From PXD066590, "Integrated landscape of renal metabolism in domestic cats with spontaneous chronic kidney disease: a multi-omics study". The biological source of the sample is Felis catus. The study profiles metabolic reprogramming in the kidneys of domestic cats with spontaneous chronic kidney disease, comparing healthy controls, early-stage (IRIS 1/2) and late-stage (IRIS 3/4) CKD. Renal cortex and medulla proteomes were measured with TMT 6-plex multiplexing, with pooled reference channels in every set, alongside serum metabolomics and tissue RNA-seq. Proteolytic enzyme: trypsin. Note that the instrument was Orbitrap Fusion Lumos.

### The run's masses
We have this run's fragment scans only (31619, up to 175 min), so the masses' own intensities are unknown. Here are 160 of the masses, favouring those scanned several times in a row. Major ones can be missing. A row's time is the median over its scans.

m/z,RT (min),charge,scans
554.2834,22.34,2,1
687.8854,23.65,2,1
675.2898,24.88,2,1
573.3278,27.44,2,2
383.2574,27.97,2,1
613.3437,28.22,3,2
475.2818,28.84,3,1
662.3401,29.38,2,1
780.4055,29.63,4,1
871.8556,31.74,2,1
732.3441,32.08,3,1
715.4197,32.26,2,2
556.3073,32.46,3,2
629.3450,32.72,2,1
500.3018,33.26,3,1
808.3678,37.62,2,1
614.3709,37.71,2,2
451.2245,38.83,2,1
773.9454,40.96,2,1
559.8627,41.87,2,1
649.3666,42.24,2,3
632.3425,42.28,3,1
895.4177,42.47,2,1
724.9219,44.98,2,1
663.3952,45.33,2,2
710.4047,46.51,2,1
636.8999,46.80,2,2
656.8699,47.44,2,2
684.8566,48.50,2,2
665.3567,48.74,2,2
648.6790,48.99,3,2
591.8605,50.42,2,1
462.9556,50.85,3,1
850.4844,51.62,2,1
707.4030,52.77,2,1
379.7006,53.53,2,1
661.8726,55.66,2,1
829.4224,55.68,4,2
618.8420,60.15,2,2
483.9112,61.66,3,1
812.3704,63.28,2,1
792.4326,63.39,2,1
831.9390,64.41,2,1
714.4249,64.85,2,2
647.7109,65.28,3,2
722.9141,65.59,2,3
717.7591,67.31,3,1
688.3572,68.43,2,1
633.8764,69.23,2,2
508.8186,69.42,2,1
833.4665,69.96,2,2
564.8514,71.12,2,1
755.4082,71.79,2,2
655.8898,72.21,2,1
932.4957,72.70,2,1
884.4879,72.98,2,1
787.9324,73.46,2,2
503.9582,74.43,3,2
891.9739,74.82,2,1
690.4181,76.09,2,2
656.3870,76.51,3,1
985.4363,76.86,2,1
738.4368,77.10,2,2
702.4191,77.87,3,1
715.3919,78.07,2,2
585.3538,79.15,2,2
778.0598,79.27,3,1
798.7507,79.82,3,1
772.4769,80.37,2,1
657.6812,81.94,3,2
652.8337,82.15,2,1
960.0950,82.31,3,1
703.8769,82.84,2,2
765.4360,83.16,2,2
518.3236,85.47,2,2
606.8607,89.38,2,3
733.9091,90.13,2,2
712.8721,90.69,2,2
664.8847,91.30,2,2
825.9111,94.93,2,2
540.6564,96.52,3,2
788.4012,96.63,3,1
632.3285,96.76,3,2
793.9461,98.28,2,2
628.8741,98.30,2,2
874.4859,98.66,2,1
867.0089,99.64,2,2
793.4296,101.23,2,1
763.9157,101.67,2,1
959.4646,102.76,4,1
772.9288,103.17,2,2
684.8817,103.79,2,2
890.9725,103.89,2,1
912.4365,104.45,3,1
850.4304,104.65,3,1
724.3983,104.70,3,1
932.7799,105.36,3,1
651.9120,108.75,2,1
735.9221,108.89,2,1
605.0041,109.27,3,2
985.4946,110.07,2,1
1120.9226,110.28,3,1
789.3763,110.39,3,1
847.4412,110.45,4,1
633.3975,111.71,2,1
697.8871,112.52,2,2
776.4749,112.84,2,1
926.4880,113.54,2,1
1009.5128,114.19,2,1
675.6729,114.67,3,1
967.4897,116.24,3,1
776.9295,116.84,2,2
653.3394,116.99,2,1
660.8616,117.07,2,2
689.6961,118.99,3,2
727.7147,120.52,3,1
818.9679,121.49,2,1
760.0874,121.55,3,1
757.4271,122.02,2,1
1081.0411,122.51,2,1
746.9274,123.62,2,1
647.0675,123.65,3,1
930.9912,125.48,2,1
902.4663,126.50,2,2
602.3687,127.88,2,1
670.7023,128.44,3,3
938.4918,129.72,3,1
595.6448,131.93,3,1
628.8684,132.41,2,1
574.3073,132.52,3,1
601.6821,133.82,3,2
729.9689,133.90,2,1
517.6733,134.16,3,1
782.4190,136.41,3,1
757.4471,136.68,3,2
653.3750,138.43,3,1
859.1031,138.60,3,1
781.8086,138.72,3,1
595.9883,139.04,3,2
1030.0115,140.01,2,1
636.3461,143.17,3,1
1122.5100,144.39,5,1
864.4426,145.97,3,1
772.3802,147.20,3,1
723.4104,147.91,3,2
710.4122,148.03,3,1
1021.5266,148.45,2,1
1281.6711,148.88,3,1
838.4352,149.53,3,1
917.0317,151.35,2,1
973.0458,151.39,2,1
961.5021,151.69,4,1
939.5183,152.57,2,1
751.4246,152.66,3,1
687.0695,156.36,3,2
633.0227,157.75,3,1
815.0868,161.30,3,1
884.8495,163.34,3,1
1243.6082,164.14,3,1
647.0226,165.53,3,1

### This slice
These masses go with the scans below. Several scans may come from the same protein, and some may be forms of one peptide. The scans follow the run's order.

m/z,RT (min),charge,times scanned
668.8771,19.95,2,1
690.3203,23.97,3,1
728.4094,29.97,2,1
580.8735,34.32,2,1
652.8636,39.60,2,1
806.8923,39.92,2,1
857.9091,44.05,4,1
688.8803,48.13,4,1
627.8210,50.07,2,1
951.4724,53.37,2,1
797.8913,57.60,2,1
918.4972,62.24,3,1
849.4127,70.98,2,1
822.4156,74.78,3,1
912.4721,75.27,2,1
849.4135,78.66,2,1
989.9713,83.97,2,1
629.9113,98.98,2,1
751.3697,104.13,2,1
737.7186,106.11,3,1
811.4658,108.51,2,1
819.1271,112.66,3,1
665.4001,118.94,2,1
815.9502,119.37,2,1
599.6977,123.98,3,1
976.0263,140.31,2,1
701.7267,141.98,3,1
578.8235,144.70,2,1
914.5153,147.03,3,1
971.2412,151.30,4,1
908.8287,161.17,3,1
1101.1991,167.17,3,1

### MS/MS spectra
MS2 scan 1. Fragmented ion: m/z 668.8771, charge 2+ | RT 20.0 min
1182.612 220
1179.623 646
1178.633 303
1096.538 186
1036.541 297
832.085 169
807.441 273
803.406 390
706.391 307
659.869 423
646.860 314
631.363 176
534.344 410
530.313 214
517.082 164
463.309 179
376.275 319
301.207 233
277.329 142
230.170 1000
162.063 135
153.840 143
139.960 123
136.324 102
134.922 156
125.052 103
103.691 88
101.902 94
Peak identities: 376.275: y1 +K(tmt), 463.309: y2 +S, 534.344: y3 +A, 706.391: y5 +GD, 807.441: y6 +T, 1036.541: y8 +TQ, 301.207: b1 +(tmt)-A, 530.313: b3 +TQ, 631.363: b4 +T, 803.406: b6 +GD, 659.869: parent-H2O++, 230.170: whole tag
Call: (tmt)-ATQTGDASK(tmt) (confidence 99%)
From: Calponin-homology (CH) domain-containing protein (FLNB, A0ABI7YC43)

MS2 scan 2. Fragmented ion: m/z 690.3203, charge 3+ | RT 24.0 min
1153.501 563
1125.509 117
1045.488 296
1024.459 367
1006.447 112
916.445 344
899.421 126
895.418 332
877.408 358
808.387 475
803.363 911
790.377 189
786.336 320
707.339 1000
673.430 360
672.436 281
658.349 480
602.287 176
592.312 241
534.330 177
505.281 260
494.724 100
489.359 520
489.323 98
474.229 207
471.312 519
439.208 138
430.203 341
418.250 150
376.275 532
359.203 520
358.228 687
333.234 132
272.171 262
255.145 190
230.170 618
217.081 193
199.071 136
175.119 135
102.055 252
Peak identities: 175.119: y1 +R, 272.171: y2 +P, 359.203: y3 +S, 474.229: y4 +D, 602.287: y5 +Q, 803.363: y7 +NS, 916.445: y8 +L, 1045.488: y9 +E, 418.250: b2 +(tmt)-ST, 505.281: b3 +S, 592.312: b4 +S, 707.339: b5 +D, 808.387: b6 +T, 895.418: b7 +S, 1024.459: b8 +E, 1153.501: b9 +E, 255.145: y2-NH3, 786.336: y7-NH3, 899.421: y8-NH3, 790.377: b6-H2O, 877.408: b7-H2O, 1006.447: b8-H2O, 1125.509: a9, 199.071: DT-H2O internal, 217.081: DT internal, 102.055: immonium E, 230.170: whole tag
Call: (tmt)-STSSDTSEELNSQDSPR (confidence 99%)
From: Na(+)/H(+) exchange regulatory cofactor NHE-RF (SLC9A3R1, A0ABI8AF27)

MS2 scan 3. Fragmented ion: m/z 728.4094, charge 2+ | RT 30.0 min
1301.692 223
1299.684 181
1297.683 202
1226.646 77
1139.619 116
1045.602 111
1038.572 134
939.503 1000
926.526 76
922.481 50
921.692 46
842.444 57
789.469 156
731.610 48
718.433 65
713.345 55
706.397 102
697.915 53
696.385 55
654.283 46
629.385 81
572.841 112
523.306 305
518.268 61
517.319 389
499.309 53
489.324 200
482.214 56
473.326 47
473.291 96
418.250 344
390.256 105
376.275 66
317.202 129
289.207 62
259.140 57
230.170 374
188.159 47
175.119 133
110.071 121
Peak identities: 175.119: y1 +R, 518.268: y5, 842.444: y9, 939.503: y10 +P, 1038.572: y11 +V, 1139.619: y12 +T, 317.202: b1 +(tmt)-S, 418.250: b2 +T, 517.319: b3 +V, 259.140: y2-NH3, 922.481: y10-NH3, 499.309: b3-H2O, 289.207: a1, 390.256: a2, 489.324: a3, 230.170: whole tag
Call: (tmt)-STVPGGPIGGQTR (confidence 99%)
From: SURF1-like protein (SURF1, A0ABI7VTM7)

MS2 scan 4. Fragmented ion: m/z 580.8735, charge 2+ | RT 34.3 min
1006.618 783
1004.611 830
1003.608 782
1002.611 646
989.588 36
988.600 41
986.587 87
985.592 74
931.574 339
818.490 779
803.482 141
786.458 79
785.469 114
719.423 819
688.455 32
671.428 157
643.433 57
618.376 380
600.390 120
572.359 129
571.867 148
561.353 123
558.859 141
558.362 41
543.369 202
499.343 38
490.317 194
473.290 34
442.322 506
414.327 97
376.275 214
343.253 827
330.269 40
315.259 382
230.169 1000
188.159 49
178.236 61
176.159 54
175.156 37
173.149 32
Peak identities: none
Call: no reliable match

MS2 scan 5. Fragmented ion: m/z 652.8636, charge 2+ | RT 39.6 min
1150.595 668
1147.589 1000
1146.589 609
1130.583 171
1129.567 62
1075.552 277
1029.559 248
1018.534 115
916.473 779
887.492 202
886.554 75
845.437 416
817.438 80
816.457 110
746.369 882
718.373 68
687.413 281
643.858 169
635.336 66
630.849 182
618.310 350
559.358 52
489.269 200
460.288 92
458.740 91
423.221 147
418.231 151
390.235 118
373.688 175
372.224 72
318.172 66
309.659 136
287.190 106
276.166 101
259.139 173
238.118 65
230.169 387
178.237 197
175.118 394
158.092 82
Peak identities: 175.118: y1 +R, 276.166: y2 +T, 460.288: y4 +AI, 559.358: y5 +V, 687.413: y6 +Q, 816.457: y7 +E, 887.492: y8 +A, 1018.534: y9 +M, 287.190: b1 +(tmt)-G, 418.231: b2 +M, 489.269: b3 +A, 618.310: b4 +E, 746.369: b5 +Q, 845.437: b6 +V, 916.473: b7 +A, 1029.559: b8 +I, 158.092: y1-NH3, 259.139: y2-NH3, 372.224: y3-NH3, 390.235: a2, 718.373: a5, 817.438: a6, 643.858: parent-H2O++, 230.169: whole tag
Call: (tmt)-GMAEQVAITR (confidence 99%)
From: 2-oxoglutarate dehydrogenase complex component E1 (OGDH, A0ABI7XT75)

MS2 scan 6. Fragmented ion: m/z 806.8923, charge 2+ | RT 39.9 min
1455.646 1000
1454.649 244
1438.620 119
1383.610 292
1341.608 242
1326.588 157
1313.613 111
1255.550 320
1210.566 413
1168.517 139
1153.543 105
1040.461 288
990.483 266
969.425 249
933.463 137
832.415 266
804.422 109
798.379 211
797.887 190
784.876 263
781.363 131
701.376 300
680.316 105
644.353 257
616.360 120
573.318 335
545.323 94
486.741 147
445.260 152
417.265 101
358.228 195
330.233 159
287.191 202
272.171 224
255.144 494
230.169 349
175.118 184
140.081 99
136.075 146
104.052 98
Peak identities: 175.118: y1 +R, 272.171: y2 +P, 680.316: y6, 781.363: y7 +T, 969.425: y9 +GM, 1040.461: y10 +A, 1168.517: y11 +Q, 1255.550: y12 +S, 1326.588: y13 +A, 287.191: b1 +(tmt)-G, 358.228: b2 +A, 445.260: b3 +S, 573.318: b4 +Q, 644.353: b5 +A, 701.376: b6 +G, 832.415: b7 +M, 933.463: b8 +T, 990.483: b9 +G, 1153.543: b10 +Y, 1210.566: b11 +G, 1341.608: b12 +M, 255.144: y2-NH3, 330.233: a2, 417.265: a3, 545.323: a4, 616.360: a5, 804.422: a7, 1313.613: a12, 797.887: parent-H2O++, 798.379: parent-NH3++, 104.052: immonium M, 136.075: immonium Y, 230.169: whole tag
Call: (tmt)-GASQAGMTGYGMPR (confidence 99%)
From: Transgelin (TAGLN2, A0ABI7XMM5)

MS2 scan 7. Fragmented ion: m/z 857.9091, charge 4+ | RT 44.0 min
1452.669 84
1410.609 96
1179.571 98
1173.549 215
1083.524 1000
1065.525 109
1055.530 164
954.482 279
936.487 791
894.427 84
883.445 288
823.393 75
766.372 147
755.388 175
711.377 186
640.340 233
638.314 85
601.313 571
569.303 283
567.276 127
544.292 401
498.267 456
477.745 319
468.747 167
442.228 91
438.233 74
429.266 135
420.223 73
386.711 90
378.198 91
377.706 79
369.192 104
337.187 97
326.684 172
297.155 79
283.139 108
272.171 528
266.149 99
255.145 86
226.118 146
Peak identities: 272.171: y2 +PR, 498.267: y4 +PE, 569.303: y5 +A, 640.340: y6 +A, 711.377: y7 +A, 420.223: y8++ +Q, 936.487: y9 +P, 468.747: y9++, 1065.525: y10 +E, 1179.571: y11 +N, 1452.669: y14 +GSE, 1173.549: y24++, 429.266: b2 +(tmt)-AQ, 544.292: b3 +D, 601.313: b4 +G, 755.388: b6 +PG, 883.445: b7 +Q, 954.482: b8 +A, 1083.524: b9 +E, 255.145: y2-NH3, 1055.530: a9, 226.118: PQ internal, 266.149: PPA internal, 283.139: PGQ internal, 297.155: PQA internal, 337.187: PPAA internal, 438.233: PPAAT internal, 567.276: PPAATE internal
Call: (tmt)-AQDGPGQAEPPAATEAQGAGSENEPQAAAPEPR (confidence 99%)
From: Na(+)/H(+) exchange regulatory cofactor NHE-RF (SLC9A3R1, A0ABI8AF27)

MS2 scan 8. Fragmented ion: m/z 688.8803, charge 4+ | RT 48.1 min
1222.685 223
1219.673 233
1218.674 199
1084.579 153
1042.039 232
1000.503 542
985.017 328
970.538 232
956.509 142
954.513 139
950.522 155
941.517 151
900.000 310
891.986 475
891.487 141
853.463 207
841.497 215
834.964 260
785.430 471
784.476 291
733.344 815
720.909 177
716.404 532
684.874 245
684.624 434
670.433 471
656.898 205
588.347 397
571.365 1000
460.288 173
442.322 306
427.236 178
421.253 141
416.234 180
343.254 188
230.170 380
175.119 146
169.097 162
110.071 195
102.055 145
Peak identities: 175.119: y1 +R, 460.288: y4 +VVS, 588.347: y5 +Q, 716.404: y6 +Q, 853.463: y7 +H, 427.236: y7++, 954.513: y8 +T, 720.909: y10++ +K(tmt)E, 785.430: y11++ +E, 834.964: y12++ +V, 891.986: y13++ +N, 956.509: y14++ +E, 985.017: y15++ +G, 1042.039: y16++ +N, 343.254: b1 +(tmt)-L, 442.322: b2 +V, 571.365: b3 +E, 670.433: b4 +V, 784.476: b5 +N, 841.497: b6 +G, 970.538: b7 +E, 1084.579: b8 +N, 900.000: b12++, 950.522: b13++ +T, 891.487: b12-NH3++, 941.517: b13-H2O++, 684.624: parent-NH3++++, 102.055: immonium E, 110.071: immonium H, 230.170: whole tag, 684.874: parent-NH3++++ isotope
Call: (tmt)-LVEVNGENVEK(tmt)ETHQQVVSR (confidence 99%)
From: Na(+)/H(+) exchange regulatory cofactor NHE-RF (SLC9A3R1, A0ABI8AF27)

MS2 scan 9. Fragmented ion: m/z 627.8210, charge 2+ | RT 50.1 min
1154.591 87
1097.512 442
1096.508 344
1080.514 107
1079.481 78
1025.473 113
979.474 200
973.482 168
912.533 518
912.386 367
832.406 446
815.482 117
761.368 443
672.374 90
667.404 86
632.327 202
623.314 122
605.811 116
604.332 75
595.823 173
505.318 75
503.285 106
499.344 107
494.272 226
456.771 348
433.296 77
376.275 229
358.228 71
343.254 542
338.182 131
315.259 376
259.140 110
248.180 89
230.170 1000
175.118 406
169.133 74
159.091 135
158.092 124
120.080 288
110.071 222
Peak identities: 175.118: y1 +R, 494.272: y4 +AFT, 623.314: y5 +E, 912.386: y7 +C(cam)E, 343.254: b1 +(tmt)-I, 503.285: b2 +C(cam), 632.327: b3 +E, 761.368: b4 +E, 832.406: b5 +A, 979.474: b6 +F, 1080.514: b7 +T, 158.092: y1-NH3, 259.140: y2-NH3, 315.259: a1, 604.332: a3, 120.080: immonium F, 230.170: whole tag
Call: (tmt)-IC(cam)EEAFTR (confidence 99%)
From: 2-oxoglutarate dehydrogenase complex component E1 (OGDH, A0ABI7XT75)

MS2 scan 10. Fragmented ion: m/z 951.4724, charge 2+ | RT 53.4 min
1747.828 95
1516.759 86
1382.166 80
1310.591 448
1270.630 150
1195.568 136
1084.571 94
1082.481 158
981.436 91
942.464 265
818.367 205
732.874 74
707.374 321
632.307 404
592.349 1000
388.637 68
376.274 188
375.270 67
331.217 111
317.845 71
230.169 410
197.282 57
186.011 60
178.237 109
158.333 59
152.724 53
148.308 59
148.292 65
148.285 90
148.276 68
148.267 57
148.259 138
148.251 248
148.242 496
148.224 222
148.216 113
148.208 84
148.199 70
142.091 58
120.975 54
Peak identities: none
Call: none found

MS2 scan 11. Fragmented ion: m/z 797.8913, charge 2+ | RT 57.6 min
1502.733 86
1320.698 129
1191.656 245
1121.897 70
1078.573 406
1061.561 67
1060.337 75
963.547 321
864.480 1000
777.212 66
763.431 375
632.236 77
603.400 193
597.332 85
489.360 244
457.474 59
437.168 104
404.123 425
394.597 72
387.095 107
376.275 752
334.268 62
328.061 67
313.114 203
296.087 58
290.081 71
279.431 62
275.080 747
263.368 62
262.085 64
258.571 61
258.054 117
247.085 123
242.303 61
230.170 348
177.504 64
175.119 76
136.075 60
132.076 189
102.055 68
Peak identities: 376.275: y1 +K(tmt), 489.360: y2 +I, 603.400: y3 +N, 763.431: y4 +C(cam), 864.480: y5 +T, 963.547: y6 +V, 1078.573: y7 +D, 1191.656: y8 +L, 1320.698: y9 +E, 275.080: b2 +NC(cam), 404.123: b3 +E, 632.236: b5 +LD, 258.054: b2-NH3, 387.095: b3-NH3, 247.085: a2, 262.085: TC(cam) internal, 290.081: C(cam)E internal, 102.055: immonium E, 230.170: whole tag
Call: NC(cam)ELDVTC(cam)NIK(tmt) (confidence 99%)
From: Coagulation factor IX (F9, Q6SA95)

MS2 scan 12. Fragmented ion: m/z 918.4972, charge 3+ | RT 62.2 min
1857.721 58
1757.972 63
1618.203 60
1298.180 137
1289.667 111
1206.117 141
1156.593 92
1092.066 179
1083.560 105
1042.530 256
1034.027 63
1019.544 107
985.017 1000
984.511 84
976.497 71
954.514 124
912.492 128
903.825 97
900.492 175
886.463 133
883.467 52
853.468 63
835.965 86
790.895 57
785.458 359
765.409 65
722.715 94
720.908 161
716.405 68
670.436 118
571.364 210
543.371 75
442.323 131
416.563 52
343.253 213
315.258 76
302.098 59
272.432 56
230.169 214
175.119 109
Against scan 8, the neutral mass is about 0.98 Da heavier. The peaks in common include that scan's b3, b4, y1, y6, y7, y8, y10++ and y15++. Moved by the same mass, divided by the ion's charge: scan 8's b5 to 785.458, b12++ to 900.492, y16++ to 1042.530.
Peak identities: 175.119: y1 +R, 716.405: y6, 853.468: y7 +H, 954.514: y8 +T, 1083.560: y9 +E, 720.908: y10++ +K(tmt), 985.017: y15++, 1042.530: y16++ +N(deam), 1092.066: y17++ +V, 1156.593: y18++ +E, 1206.117: y19++ +V, 343.253: b1 +(tmt)-L, 442.323: b2 +V, 571.364: b3 +E, 670.436: b4 +V, 785.458: b5 +N(deam), 835.965: b11++, 900.492: b12++ +E, 1019.544: b14++ +TH, 883.467: y13-NH3++, 976.497: y15-NH3++, 1034.027: y16-NH3++, 315.258: a1, 543.371: a3, 912.492: parent-H2O+++, 302.098: N(deam)GE internal, 230.169: whole tag
Call: (tmt)-LVEVN(deam)GENVEK(tmt)ETHQQVVSR (confidence 99%)
From: Na(+)/H(+) exchange regulatory cofactor NHE-RF (SLC9A3R1, A0ABI8AF27)

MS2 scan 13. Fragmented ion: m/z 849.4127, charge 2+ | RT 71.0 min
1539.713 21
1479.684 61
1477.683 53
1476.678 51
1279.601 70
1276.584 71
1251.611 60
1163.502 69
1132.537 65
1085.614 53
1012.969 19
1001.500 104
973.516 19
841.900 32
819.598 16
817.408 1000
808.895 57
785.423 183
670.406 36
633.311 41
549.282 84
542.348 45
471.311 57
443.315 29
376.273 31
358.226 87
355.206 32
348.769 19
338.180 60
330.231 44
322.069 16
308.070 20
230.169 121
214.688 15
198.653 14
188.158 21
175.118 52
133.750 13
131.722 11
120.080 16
Peak identities: 175.118: y1 +R, 358.226: b1 +(tmt)-Q, 471.311: b2 +L, 542.348: b3 +A, 670.406: b4 +Q, 785.423: b5 +D, 1001.500: b7 +SE, 1132.537: b8 +M, 1279.601: b9 +F, 355.206: y3-CH4SO, 633.311: y5-CH4SO, 1163.502: y10-CH4SO, 1276.584: y11-CH4SO, 330.231: a1, 443.315: a2, 1251.611: a9, 817.408: parent-CH4SO++, 120.080: immonium F, 230.169: whole tag
Call: (tmt)-QLAQDSEMFPM(ox)R (confidence 98%)
From: D-aspartate oxidase (DDO, A0ABI7VYI5)

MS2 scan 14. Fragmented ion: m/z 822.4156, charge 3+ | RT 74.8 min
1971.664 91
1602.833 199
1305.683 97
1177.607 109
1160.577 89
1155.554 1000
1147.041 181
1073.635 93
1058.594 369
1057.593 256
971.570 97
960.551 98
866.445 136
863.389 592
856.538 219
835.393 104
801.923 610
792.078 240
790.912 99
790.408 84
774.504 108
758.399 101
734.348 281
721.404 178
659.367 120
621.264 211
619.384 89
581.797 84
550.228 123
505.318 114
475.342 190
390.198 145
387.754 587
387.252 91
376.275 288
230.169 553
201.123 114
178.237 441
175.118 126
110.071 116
Peak identities: 376.275: y1 +K(tmt), 505.318: y2 +E, 774.504: y4 +IR, 387.754: y4++, 1177.607: y8, 1305.683: y9 +Q, 1602.833: y12 +PSL, 801.923: y12++, 866.445: y13++ +E, 390.198: b1 +(tmt)-C(cam), 550.228: b2 +C(cam), 621.264: b3 +A, 734.348: b4 +L, 863.389: b5 +E, 835.393: a5, 201.123: SL internal, 230.169: whole tag
Call: (tmt)-C(cam)C(cam)ALEPSLQGAC(cam)DIREK(tmt) (confidence 99%)
From: D-aspartate oxidase (DDO, A0ABI7VYI5)

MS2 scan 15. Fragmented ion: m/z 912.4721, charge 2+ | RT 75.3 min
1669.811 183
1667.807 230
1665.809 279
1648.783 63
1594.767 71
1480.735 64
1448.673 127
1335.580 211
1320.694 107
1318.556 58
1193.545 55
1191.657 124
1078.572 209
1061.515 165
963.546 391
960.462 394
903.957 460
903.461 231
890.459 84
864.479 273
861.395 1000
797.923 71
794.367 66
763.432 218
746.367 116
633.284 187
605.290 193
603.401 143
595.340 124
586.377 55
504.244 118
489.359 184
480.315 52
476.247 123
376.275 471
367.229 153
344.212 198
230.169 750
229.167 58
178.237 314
Relative to scan 11, this peptide measures about 229.16 Da heavier. Shared peaks include scan 11's y2, y3, y4, y5, y6, y7, y8 and y9. Shifted by that mass: scan 11's b2 to 504.244, b3 to 633.284, b5 to 861.395.
Peak identities: 376.275: y1 +K(tmt), 489.359: y2 +I, 603.401: y3 +N, 763.432: y4 +C(cam), 864.479: y5 +T, 963.546: y6 +V, 1078.572: y7 +D, 1191.657: y8 +L, 1320.694: y9 +E, 1480.735: y10 +C(cam), 344.212: b1 +(tmt)-N, 504.244: b2 +C(cam), 633.284: b3 +E, 746.367: b4 +L, 861.395: b5 +D, 960.462: b6 +V, 1061.515: b7 +T, 1335.580: b9 +C(cam)N, 1448.673: b10 +I, 586.377: y3-NH3, 1318.556: b9-NH3, 476.247: a2, 605.290: a3, 903.461: parent-H2O++, 903.957: parent-NH3++, 230.169: whole tag
Call: (tmt)-NC(cam)ELDVTC(cam)NIK(tmt) (confidence 99%)
From: Coagulation factor IX (F9, Q6SA95)

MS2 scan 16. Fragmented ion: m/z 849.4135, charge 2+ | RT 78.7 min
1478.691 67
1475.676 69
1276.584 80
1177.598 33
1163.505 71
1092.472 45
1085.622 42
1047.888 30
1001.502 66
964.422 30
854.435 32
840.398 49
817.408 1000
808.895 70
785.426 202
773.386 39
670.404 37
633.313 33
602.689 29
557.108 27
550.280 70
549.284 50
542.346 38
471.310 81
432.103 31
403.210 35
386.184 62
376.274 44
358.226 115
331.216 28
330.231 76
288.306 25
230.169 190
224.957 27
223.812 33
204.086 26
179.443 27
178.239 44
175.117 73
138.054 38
The same precursor as scan 13, but 8 min later. A modification may sit on another residue here, which would move the fragments between the two sites. Shared peaks include scan 13's b1, b2, b3, b4, b5, b7 and y1.
Peak identities: 175.117: y1 +R, 403.210: y3 +PM, 550.280: y4 +F, 358.226: b1 +(tmt)-Q, 471.310: b2 +L, 542.346: b3 +A, 670.404: b4 +Q, 785.426: b5 +D, 1001.502: b7 +SE, 386.184: y3-NH3, 633.313: y5-CH4SO, 1092.472: y9-CH4SO, 1163.505: y10-CH4SO, 1276.584: y11-CH4SO, 330.231: a1, 817.408: parent-CH4SO++, 840.398: parent-H2O++, 230.169: whole tag
Call: (tmt)-QLAQDSEM(ox)FPMR (confidence 99%)
From: D-aspartate oxidase (DDO, A0ABI7VYI5)

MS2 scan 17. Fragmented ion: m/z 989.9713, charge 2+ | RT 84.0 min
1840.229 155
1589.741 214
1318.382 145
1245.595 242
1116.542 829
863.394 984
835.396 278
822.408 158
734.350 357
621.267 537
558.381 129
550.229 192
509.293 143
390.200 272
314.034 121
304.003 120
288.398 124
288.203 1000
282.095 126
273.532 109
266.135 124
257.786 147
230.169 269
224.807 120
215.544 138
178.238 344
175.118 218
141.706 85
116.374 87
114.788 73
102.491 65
Relative to scan 14, this peptide measures about 486.30 Da lighter. Recurring here: that scan's b1, b2, b3, b4 and b5. Shifted by that mass: that scan's y4 to 288.203 (y2 here), y12 to 1116.542 (y10 here).
Peak identities: 175.118: y1 +R, 288.203: y2 +I, 1116.542: y10, 1245.595: y11 +E, 1589.741: y14 +C(cam)AL, 390.200: b1 +(tmt)-C(cam), 550.229: b2 +C(cam), 621.267: b3 +A, 734.350: b4 +L, 863.394: b5 +E, 835.396: a5, 230.169: whole tag
Call: (tmt)-C(cam)C(cam)ALEPSLQGAC(cam)DIR (confidence 99%)
From: D-aspartate oxidase (DDO, A0ABI7VYI5)

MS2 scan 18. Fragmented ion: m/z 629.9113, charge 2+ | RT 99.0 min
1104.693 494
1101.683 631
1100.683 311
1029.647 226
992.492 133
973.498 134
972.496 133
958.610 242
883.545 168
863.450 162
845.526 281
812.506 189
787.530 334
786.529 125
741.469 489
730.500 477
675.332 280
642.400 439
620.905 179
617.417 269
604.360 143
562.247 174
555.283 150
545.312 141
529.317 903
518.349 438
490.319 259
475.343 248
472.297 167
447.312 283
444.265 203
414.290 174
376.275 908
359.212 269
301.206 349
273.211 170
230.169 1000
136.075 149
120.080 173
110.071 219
Peak identities: 376.275: y1 +K(tmt), 447.312: y2 +A, 518.349: y3 +A, 617.417: y4 +V, 730.500: y5 +L, 845.526: y6 +D, 958.610: y7 +L, 301.206: b1 +(tmt)-A, 414.290: b2 +L, 529.317: b3 +D, 642.400: b4 +L, 741.469: b5 +V, 812.506: b6 +A, 883.545: b7 +A, 273.211: a1, 620.905: parent-H2O++, 230.169: whole tag
Call: (tmt)-ALDLVAAK(tmt) (confidence 99%)
From: PCI domain-containing protein (PSMD3, A0ABI7ZCQ9)

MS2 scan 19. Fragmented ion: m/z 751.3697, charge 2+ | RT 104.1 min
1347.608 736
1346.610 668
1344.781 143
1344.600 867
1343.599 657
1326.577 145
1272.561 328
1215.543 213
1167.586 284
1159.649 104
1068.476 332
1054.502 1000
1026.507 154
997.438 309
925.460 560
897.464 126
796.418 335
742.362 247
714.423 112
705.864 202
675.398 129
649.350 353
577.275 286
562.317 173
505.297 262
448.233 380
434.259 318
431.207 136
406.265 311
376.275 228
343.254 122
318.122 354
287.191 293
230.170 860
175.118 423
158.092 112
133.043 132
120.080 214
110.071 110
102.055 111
Peak identities: 175.118: y1 +R, 448.233: y3 +LC(cam), 577.275: y4 +E, 997.438: y8, 1068.476: y9 +A, 1215.543: y10 +F, 287.191: b1 +(tmt)-G, 434.259: b2 +F, 505.297: b3 +A, 562.317: b4 +G, 649.350: b5 +S, 796.418: b6 +F, 925.460: b7 +E, 1054.502: b8 +E, 1167.586: b9 +L, 158.092: y1-NH3, 318.122: y2-NH3, 431.207: y3-NH3, 406.265: a2, 897.464: a7, 1026.507: a8, 742.362: parent-H2O++, 102.055: immonium E, 120.080: immonium F, 133.043: immonium C(cam), 230.170: whole tag
Call: (tmt)-GFAGSFEELC(cam)R (confidence 99%)
From: Long-chain-fatty-acid--CoA ligase (ACSL1, A0ABI7X0L3)

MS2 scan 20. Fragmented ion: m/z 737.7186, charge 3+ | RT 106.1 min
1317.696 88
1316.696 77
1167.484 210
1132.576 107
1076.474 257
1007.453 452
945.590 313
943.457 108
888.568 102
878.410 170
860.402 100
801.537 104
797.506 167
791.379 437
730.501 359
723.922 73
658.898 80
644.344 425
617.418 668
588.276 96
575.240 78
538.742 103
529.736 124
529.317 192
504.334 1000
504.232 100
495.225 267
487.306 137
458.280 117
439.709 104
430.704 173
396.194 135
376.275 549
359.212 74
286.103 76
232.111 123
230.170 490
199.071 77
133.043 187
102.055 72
Peak identities: 376.275: y1 +K(tmt), 504.334: y2 +Q, 617.418: y3 +I, 730.501: y4 +L, 801.537: y5 +A, 888.568: y6 +S, 945.590: y7 +G, 359.212: b1 +(tmt)-E, 458.280: b2 +V, 529.317: b3 +A, 644.344: b4 +D, 791.379: b5 +M(ox), 878.410: b6 +S, 1007.453: b7 +E, 1167.484: b8 +C(cam), 487.306: y2-NH3, 1316.696: y10-NH3, 860.402: b6-H2O, 943.457: b7-CH4SO, 102.055: immonium E, 133.043: immonium C(cam), 230.170: whole tag, 1317.696: y10-NH3 isotope
Call: (tmt)-EVADM(ox)SEC(cam)VGSALIQK(tmt) (confidence 99%)
From: Long-chain-fatty-acid--CoA ligase (ACSL1, A0ABI7X0L3)

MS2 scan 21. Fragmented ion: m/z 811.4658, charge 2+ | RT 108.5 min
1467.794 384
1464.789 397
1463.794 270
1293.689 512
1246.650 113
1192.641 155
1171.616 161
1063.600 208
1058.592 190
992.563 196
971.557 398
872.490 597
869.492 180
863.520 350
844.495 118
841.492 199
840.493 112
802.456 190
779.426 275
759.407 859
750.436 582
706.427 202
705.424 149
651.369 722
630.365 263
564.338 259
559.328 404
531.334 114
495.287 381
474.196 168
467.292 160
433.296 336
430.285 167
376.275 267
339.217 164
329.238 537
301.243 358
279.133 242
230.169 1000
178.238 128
Peak identities: 376.275: y1 +K(tmt), 433.296: y2 +G, 564.338: y3 +M, 651.369: y4 +S, 750.436: y5 +V, 863.520: y6 +I, 992.563: y7 +E, 1063.600: y8 +A, 1192.641: y9 +E, 1293.689: y10 +T, 329.238: b1 +(tmt)-V, 430.285: b2 +T, 559.328: b3 +E, 630.365: b4 +A, 759.407: b5 +E, 872.490: b6 +I, 971.557: b7 +V, 1058.592: b8 +S, 1246.650: b10 +MG, 1171.616: b9-H2O, 301.243: a1, 531.334: a3, 844.495: a6, 802.456: parent-H2O++, 230.169: whole tag
Call: (tmt)-VTEAEIVSMGK(tmt) (confidence 99%)
From: Calponin-homology (CH) domain-containing protein (FLNB, A0ABI7YC43)

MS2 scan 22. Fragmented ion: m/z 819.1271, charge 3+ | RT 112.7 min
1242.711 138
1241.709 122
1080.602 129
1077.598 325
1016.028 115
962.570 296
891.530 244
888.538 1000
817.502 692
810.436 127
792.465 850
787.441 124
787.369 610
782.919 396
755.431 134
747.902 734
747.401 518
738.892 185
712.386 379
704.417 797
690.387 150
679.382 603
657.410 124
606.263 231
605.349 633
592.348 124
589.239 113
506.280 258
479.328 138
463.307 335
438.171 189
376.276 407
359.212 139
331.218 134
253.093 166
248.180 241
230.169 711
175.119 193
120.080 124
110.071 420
Peak identities: 376.276: y1 +K(tmt), 463.307: y2 +S, 592.348: y3 +E, 679.382: y4 +S, 792.465: y5 +L, 891.530: y6 +V, 962.570: y7 +A, 1077.598: y8 +D, 359.212: b1 +(tmt)-E, 506.280: b2 +F, 605.349: b3 +V, 704.417: b4 +V, 817.502: b5 +I, 888.538: b6 +A, 1241.709: b10, 747.401: b12++ +HD, 782.919: b13++ +A, 738.892: b12-NH3++, 331.218: a1, 253.093: HD internal, 438.171: ANHD internal, 606.263: PAANHD internal, 110.071: immonium H, 120.080: immonium F, 230.169: whole tag, 747.902: b12++ isotope, 1242.711: b10 isotope
Call: (tmt)-EFVVIAPAANHDAVLSESK(tmt) (confidence 99%)
From: Rab3 GTPase-activating protein catalytic subunit (RAB3GAP1, A0ABI7YCG6)

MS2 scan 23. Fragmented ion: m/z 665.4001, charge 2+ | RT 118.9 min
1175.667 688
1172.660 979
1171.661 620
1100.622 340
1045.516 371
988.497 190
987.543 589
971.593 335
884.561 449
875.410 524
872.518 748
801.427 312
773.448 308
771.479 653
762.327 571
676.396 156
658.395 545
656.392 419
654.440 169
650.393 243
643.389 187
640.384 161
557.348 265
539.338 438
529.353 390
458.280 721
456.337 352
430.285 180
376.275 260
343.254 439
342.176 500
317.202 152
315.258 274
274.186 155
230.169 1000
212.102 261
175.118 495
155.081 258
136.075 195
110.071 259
Peak identities: 175.118: y1 +R, 773.448: y7, 872.518: y8 +V, 987.543: y9 +D, 343.254: b1 +(tmt)-L, 458.280: b2 +D, 557.348: b3 +V, 658.395: b4 +T, 771.479: b5 +I, 884.561: b6 +L, 971.593: b7 +S, 342.176: y3-NH3, 539.338: b3-H2O, 640.384: b4-H2O, 315.258: a1, 430.285: a2, 529.353: a3, 656.392: parent-H2O++, 230.169: whole tag
Call: (tmt)-LDVTILSPSR (confidence 99%)
From: Calponin-homology (CH) domain-containing protein (FLNB, A0ABI7YC43)

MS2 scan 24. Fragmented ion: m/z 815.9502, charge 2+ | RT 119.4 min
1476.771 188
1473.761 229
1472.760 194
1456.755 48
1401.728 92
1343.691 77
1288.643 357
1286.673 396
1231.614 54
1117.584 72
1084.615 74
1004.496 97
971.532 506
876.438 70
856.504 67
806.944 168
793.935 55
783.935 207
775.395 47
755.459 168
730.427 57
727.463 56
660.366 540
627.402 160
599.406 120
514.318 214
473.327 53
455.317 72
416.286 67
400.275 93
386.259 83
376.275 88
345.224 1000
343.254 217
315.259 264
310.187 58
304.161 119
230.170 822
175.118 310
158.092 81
Peak identities: 175.118: y1 +R, 345.224: y3 +GL, 660.366: y6 +LSD, 775.395: y7 +D, 876.438: y8 +T, 1004.496: y9 +Q, 1117.584: y10 +L, 1231.614: y11 +N, 1288.643: y12 +G, 343.254: b1 +(tmt)-I, 400.275: b2 +G, 514.318: b3 +N, 627.402: b4 +L, 755.459: b5 +Q, 856.504: b6 +T, 971.532: b7 +D, 1084.615: b8 +L, 1286.673: b10 +SD, 1343.691: b11 +G, 158.092: y1-NH3, 315.259: a1, 599.406: a4, 727.463: a5, 806.944: parent-H2O++, 230.170: whole tag
Call: (tmt)-IGNLQTDLSDGLR (confidence 99%)
From: Calponin-homology (CH) domain-containing protein (FLNB, A0ABI7YC43)

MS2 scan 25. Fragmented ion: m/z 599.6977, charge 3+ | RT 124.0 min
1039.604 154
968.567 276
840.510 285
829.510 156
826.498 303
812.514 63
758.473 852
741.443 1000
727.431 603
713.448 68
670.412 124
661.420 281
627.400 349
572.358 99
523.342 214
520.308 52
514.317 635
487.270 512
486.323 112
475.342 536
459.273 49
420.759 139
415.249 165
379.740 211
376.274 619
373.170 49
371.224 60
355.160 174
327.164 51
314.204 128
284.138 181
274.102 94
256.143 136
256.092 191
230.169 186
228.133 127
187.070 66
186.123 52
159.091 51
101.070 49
Peak identities: 376.274: y1 +K(tmt), 475.342: y2 +V, 661.420: y3 +W, 758.473: y4 +P, 379.740: y4++, 829.510: y5 +A, 415.249: b2 +(tmt)-GQ, 514.317: b3 +V, 627.400: b4 +L, 741.443: b5 +N, 840.510: b6 +V, 968.567: b7 +Q, 1039.604: b8 +A, 371.224: y4-NH3++, 520.308: y7-NH3++, 486.323: a3, 713.448: a5, 812.514: a6, 228.133: QV internal, 256.143: PW-CO internal, 284.138: PW internal, 101.070: immonium Q, 159.091: immonium W, 230.169: whole tag
Call: (tmt)-GQVLNVQAPWVK(tmt) (confidence 99%)
From: D-aspartate oxidase (DDO, A0ABI7VYI5)

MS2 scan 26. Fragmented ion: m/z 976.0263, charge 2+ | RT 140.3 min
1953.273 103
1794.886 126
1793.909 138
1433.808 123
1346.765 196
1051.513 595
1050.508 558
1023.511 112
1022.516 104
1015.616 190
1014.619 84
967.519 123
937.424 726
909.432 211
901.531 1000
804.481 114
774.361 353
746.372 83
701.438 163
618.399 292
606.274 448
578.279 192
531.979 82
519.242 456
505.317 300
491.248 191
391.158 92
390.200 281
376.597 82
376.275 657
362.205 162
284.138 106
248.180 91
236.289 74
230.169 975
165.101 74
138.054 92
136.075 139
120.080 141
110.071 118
Peak identities: 376.275: y1 +K(tmt), 505.317: y2 +E, 618.399: y3 +L, 804.481: y4 +W, 901.531: y5 +P, 1014.619: y6 +L, 390.200: b1 +(tmt)-C(cam), 519.242: b2 +E, 606.274: b3 +S, 774.361: b5 +PA, 937.424: b6 +Y, 1050.508: b7 +L, 362.205: a1, 491.248: a2, 578.279: a3, 746.372: a5, 909.432: a6, 1022.516: a7, 284.138: PW internal, 136.075: immonium Y, 230.169: whole tag, 1023.511: a7 isotope, 1051.513: b7 isotope
Call: (tmt)-C(cam)ESPAYLPWLEK(tmt) (confidence 99%)
From: D-aspartate oxidase (DDO, A0ABI7VYI5)

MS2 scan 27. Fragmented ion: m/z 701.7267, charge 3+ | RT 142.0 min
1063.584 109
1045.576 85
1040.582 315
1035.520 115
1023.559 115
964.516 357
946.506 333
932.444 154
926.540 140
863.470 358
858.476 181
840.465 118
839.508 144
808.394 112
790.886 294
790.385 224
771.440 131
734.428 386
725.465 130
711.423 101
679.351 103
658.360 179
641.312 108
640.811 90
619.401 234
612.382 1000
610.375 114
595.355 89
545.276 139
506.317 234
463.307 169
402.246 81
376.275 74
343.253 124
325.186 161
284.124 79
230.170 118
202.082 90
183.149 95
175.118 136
Peak identities: 175.118: y1 +R, 402.246: y3 +NL, 612.382: y5 +PI, 725.465: y6 +I, 839.508: y7 +N, 926.540: y8 +S, 1040.582: y9 +N, 343.253: b1 +(tmt)-L, 506.317: b2 +Y, 619.401: b3 +I, 734.428: b4 +D, 863.470: b5 +E, 964.516: b6 +T, 1063.584: b7 +V, 595.355: y5-NH3, 1023.559: y9-NH3, 946.506: b6-H2O, 1045.576: b7-H2O, 202.082: NS internal, 325.186: NIP internal, 230.170: whole tag
Call: (tmt)-LYIDETVNSNIPINLR (confidence 99%)
From: Fibrinogen beta chain (FGB, A0ABI7Z0Z5)

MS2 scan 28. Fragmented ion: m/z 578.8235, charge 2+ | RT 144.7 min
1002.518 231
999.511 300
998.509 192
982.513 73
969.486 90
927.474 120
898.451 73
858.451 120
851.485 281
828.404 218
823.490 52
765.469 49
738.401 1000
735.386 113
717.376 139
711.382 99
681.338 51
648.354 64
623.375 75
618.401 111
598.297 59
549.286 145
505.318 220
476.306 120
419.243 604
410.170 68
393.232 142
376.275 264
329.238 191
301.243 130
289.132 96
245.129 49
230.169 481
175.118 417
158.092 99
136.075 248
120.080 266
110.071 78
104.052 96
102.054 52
Peak identities: 175.118: y1 +R, 419.243: y3 +LM, 681.338: y5 +FD, 828.404: y6 +F, 329.238: b1 +(tmt)-V, 476.306: b2 +F, 623.375: b3 +F, 738.401: b4 +D, 851.485: b5 +L, 158.092: y1-NH3, 289.132: y2-NH3, 301.243: a1, 823.490: a5, 410.170: FFD internal, 104.052: immonium M, 120.080: immonium F, 230.169: whole tag
Call: (tmt)-VFFDLMR (confidence 99%)
From: Small monomeric GTPase (RALA, A0ABI7XH31)

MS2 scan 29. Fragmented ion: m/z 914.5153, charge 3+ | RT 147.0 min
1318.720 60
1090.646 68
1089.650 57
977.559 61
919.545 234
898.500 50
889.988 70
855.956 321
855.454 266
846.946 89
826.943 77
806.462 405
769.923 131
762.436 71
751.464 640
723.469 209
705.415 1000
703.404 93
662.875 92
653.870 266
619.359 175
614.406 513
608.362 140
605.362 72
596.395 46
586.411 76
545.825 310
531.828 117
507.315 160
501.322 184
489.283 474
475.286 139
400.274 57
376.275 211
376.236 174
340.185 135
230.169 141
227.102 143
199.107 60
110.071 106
Peak identities: 376.275: y1 +K(tmt), 507.315: y2 +M, 608.362: y3 +T, 705.415: y4 +P, 806.462: y5 +T, 919.545: y6 +L, 1089.650: y8 +GL, 1318.720: y10 +DN, 400.274: b2 +(tmt)-GI, 501.322: b3 +T, 614.406: b4 +L, 751.464: b5 +H, 376.236: b5++, 977.559: b7 +PE, 489.283: b7++, 1090.646: b8 +L, 545.825: b8++, 619.359: b9++ +F, 662.875: b10++ +S, 769.923: b12++ +VD, 826.943: b13++ +N, 855.454: b14++ +G, 596.395: b4-H2O, 653.870: b10-H2O++, 703.404: b11-H2O++, 846.946: b14-NH3++, 586.411: a4, 723.469: a5, 199.107: TP internal, 227.102: PE internal, 340.185: PEL internal, 110.071: immonium H, 230.169: whole tag, 855.956: b14++ isotope
Call: (tmt)-GITLHPELFSVDNGLLTPTMK(tmt) (confidence 99%)
From: Long-chain-fatty-acid--CoA ligase (ACSL1, A0ABI7X0L3)

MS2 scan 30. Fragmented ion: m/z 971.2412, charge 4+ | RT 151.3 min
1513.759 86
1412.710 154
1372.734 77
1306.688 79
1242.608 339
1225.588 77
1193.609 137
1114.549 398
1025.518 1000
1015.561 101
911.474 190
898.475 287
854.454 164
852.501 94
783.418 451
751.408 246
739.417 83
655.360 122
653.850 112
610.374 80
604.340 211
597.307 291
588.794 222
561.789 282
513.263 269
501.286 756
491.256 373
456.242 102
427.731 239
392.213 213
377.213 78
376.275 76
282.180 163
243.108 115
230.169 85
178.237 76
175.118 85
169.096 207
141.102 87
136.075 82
Peak identities: 175.118: y1 +R, 377.213: y3 +TT, 491.256: y4 +N, 604.340: y5 +I, 751.408: y6 +F, 898.475: y7 +F, 1114.549: y9 +SE, 1242.608: y10 +Q, 1412.710: y12 +GI, 1513.759: y13 +T, 501.286: b3 +(tmt)-VGD, 655.360: b5 +PG, 783.418: b6 +Q, 854.454: b7 +A, 911.474: b8 +G, 1025.518: b9 +N, 1193.609: b11 +PA, 1306.688: b12 +L, 1225.588: y10-NH3, 141.102: PA-CO internal, 169.096: PA internal, 243.108: AGN internal, 282.180: PAL internal, 136.075: immonium Y, 230.169: whole tag
Call: (tmt)-VGDPGQAGNPALVSAYGAGLEGGTTGIQSEFFINTTR (confidence 99%)
From: Calponin-homology (CH) domain-containing protein (FLNB, A0ABI7YC43)

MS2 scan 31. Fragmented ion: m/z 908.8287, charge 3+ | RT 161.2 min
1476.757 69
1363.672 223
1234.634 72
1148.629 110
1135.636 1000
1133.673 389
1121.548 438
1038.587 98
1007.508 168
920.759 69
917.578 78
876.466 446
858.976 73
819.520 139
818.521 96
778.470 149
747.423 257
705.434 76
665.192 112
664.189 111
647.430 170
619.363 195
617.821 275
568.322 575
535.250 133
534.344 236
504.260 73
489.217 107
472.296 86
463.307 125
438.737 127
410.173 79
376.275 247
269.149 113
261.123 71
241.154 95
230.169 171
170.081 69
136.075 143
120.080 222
Peak identities: 376.275: y1 +K(tmt), 463.307: y2 +S, 534.344: y3 +A, 647.430: y4 +I, 778.470: y5 +M, 1038.587: y7 +PY, 1135.636: y8 +P, 568.322: y8++, 472.296: b2 +(tmt)-EL, 619.363: b3 +F, 747.423: b4 +Q, 876.466: b5 +E, 1007.508: b6 +M, 1121.548: b7 +N, 1234.634: b8 +I, 1363.672: b9 +E, 1476.757: b10 +L, 261.123: PY internal, 489.217: PPYM internal, 120.080: immonium F, 136.075: immonium Y, 230.169: whole tag
Call: (tmt)-ELFQEMNIELIPPYMIASK(tmt) (confidence 99%)
From: Actin like 6A (ACTL6A, A0ABI7XXA1)

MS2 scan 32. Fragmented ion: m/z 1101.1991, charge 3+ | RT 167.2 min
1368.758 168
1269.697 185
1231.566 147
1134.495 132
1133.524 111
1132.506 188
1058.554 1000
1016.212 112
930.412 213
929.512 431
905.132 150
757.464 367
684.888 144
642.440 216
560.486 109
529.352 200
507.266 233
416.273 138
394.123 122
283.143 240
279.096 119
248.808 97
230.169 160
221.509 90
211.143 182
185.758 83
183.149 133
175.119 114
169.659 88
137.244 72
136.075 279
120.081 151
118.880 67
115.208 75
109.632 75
Peak identities: 175.119: y1 +R, 507.266: y4 +GFQ, 930.412: y7 +MYE, 1132.506: y9 +TT, 1231.566: y10 +V, 416.273: b2 +(tmt)-SV, 529.352: b3 +L, 642.440: b4 +L, 757.464: b5 +D, 929.512: b7 +GD, 1058.554: b8 +E, 183.149: PL-CO internal, 211.143: PL internal, 279.096: YD internal, 394.123: YDD internal, 120.081: immonium F, 136.075: immonium Y, 230.169: whole tag
Call: (tmt)-SVLLDGDEPLVYFYDDVTTMYEGFQR (confidence 90%)
From: Long-chain-fatty-acid--CoA ligase (ACSL1, A0ABI7X0L3)

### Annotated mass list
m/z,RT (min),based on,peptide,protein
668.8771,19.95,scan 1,(tmt)-ATQTGDASK(tmt),FLNB
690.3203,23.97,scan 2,(tmt)-STSSDTSEELNSQDSPR,SLC9A3R1
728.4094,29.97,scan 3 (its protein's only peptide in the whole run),(tmt)-STVPGGPIGGQTR,SURF1 (rests on one peptide)
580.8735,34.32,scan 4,unlabelled,-
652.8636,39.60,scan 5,(tmt)-GMAEQVAITR,OGDH
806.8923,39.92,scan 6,(tmt)-GASQAGMTGYGMPR,TAGLN2
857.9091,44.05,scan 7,(tmt)-AQDGPGQAEPPAATEAQGAGSENEPQAAAPEPR,SLC9A3R1
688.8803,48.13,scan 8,(tmt)-LVEVNGENVEK(tmt)ETHQQVVSR,SLC9A3R1
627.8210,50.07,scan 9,(tmt)-IC(cam)EEAFTR,OGDH
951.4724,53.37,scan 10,unlabelled,-
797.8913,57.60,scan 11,NC(cam)ELDVTC(cam)NIK(tmt),F9
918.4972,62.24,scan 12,(tmt)-LVEVN(deam)GENVEK(tmt)ETHQQVVSR,SLC9A3R1
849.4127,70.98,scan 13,(tmt)-QLAQDSEMFPM(ox)R,DDO
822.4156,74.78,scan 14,(tmt)-C(cam)C(cam)ALEPSLQGAC(cam)DIREK(tmt),DDO
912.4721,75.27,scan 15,(tmt)-NC(cam)ELDVTC(cam)NIK(tmt),F9
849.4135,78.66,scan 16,(tmt)-QLAQDSEM(ox)FPMR,DDO
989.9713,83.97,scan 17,(tmt)-C(cam)C(cam)ALEPSLQGAC(cam)DIR,DDO
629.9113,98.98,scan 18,(tmt)-ALDLVAAK(tmt),PSMD3
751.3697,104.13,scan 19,(tmt)-GFAGSFEELC(cam)R,ACSL1
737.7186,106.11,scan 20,(tmt)-EVADM(ox)SEC(cam)VGSALIQK(tmt),ACSL1
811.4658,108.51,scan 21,(tmt)-VTEAEIVSMGK(tmt),FLNB
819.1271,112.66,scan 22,(tmt)-EFVVIAPAANHDAVLSESK(tmt),RAB3GAP1
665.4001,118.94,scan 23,(tmt)-LDVTILSPSR,FLNB
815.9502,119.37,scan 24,(tmt)-IGNLQTDLSDGLR,FLNB
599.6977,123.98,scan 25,(tmt)-GQVLNVQAPWVK(tmt),DDO
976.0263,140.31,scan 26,(tmt)-C(cam)ESPAYLPWLEK(tmt),DDO
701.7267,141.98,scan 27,(tmt)-LYIDETVNSNIPINLR,FGB
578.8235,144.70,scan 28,(tmt)-VFFDLMR,RALA
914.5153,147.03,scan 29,(tmt)-GITLHPELFSVDNGLLTPTMK(tmt),ACSL1
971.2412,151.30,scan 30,(tmt)-VGDPGQAGNPALVSAYGAGLEGGTTGIQSEFFINTTR,FLNB
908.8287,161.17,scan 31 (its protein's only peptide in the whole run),(tmt)-ELFQEMNIELIPPYMIASK(tmt),ACTL6A (rests on one peptide)
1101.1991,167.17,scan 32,(tmt)-SVLLDGDEPLVYFYDDVTTMYEGFQR,ACSL1

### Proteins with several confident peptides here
- Scans 1, 21, 23, 24 and 30: 5 peptides of Calponin-homology (CH) domain-containing protein (FLNB, A0ABI7YC43). These scans cover residues 37-49, 977-986, 1639-1647, 2171-2181 and 2406-2442 of its 2633 residues.
- Scans 2, 7, 8 and 12: 3 peptides of Na(+)/H(+) exchange regulatory cofactor NHE-RF (SLC9A3R1, A0ABI8AF27). These scans cover residues 59-78, 113-145 and 295-311 of its 366 residues.
- Scans 5 and 9: 2 peptides of 2-oxoglutarate dehydrogenase complex component E1 (OGDH, A0ABI7XT75). These scans cover residues 576-583 and 931-940 of its 1034 residues.
- Scans 13, 14, 16, 17, 25 and 26: 5 peptides of D-aspartate oxidase (DDO, A0ABI7VYI5). These scans cover residues 174-185, 222-245 and 291-307 of its 375 residues.
- Scans 19, 20, 29 and 32: 4 peptides of Long-chain-fatty-acid--CoA ligase (ACSL1, A0ABI7X0L3). These scans cover residues 73-98, 125-140, 616-626 and 655-675 of its 698 residues.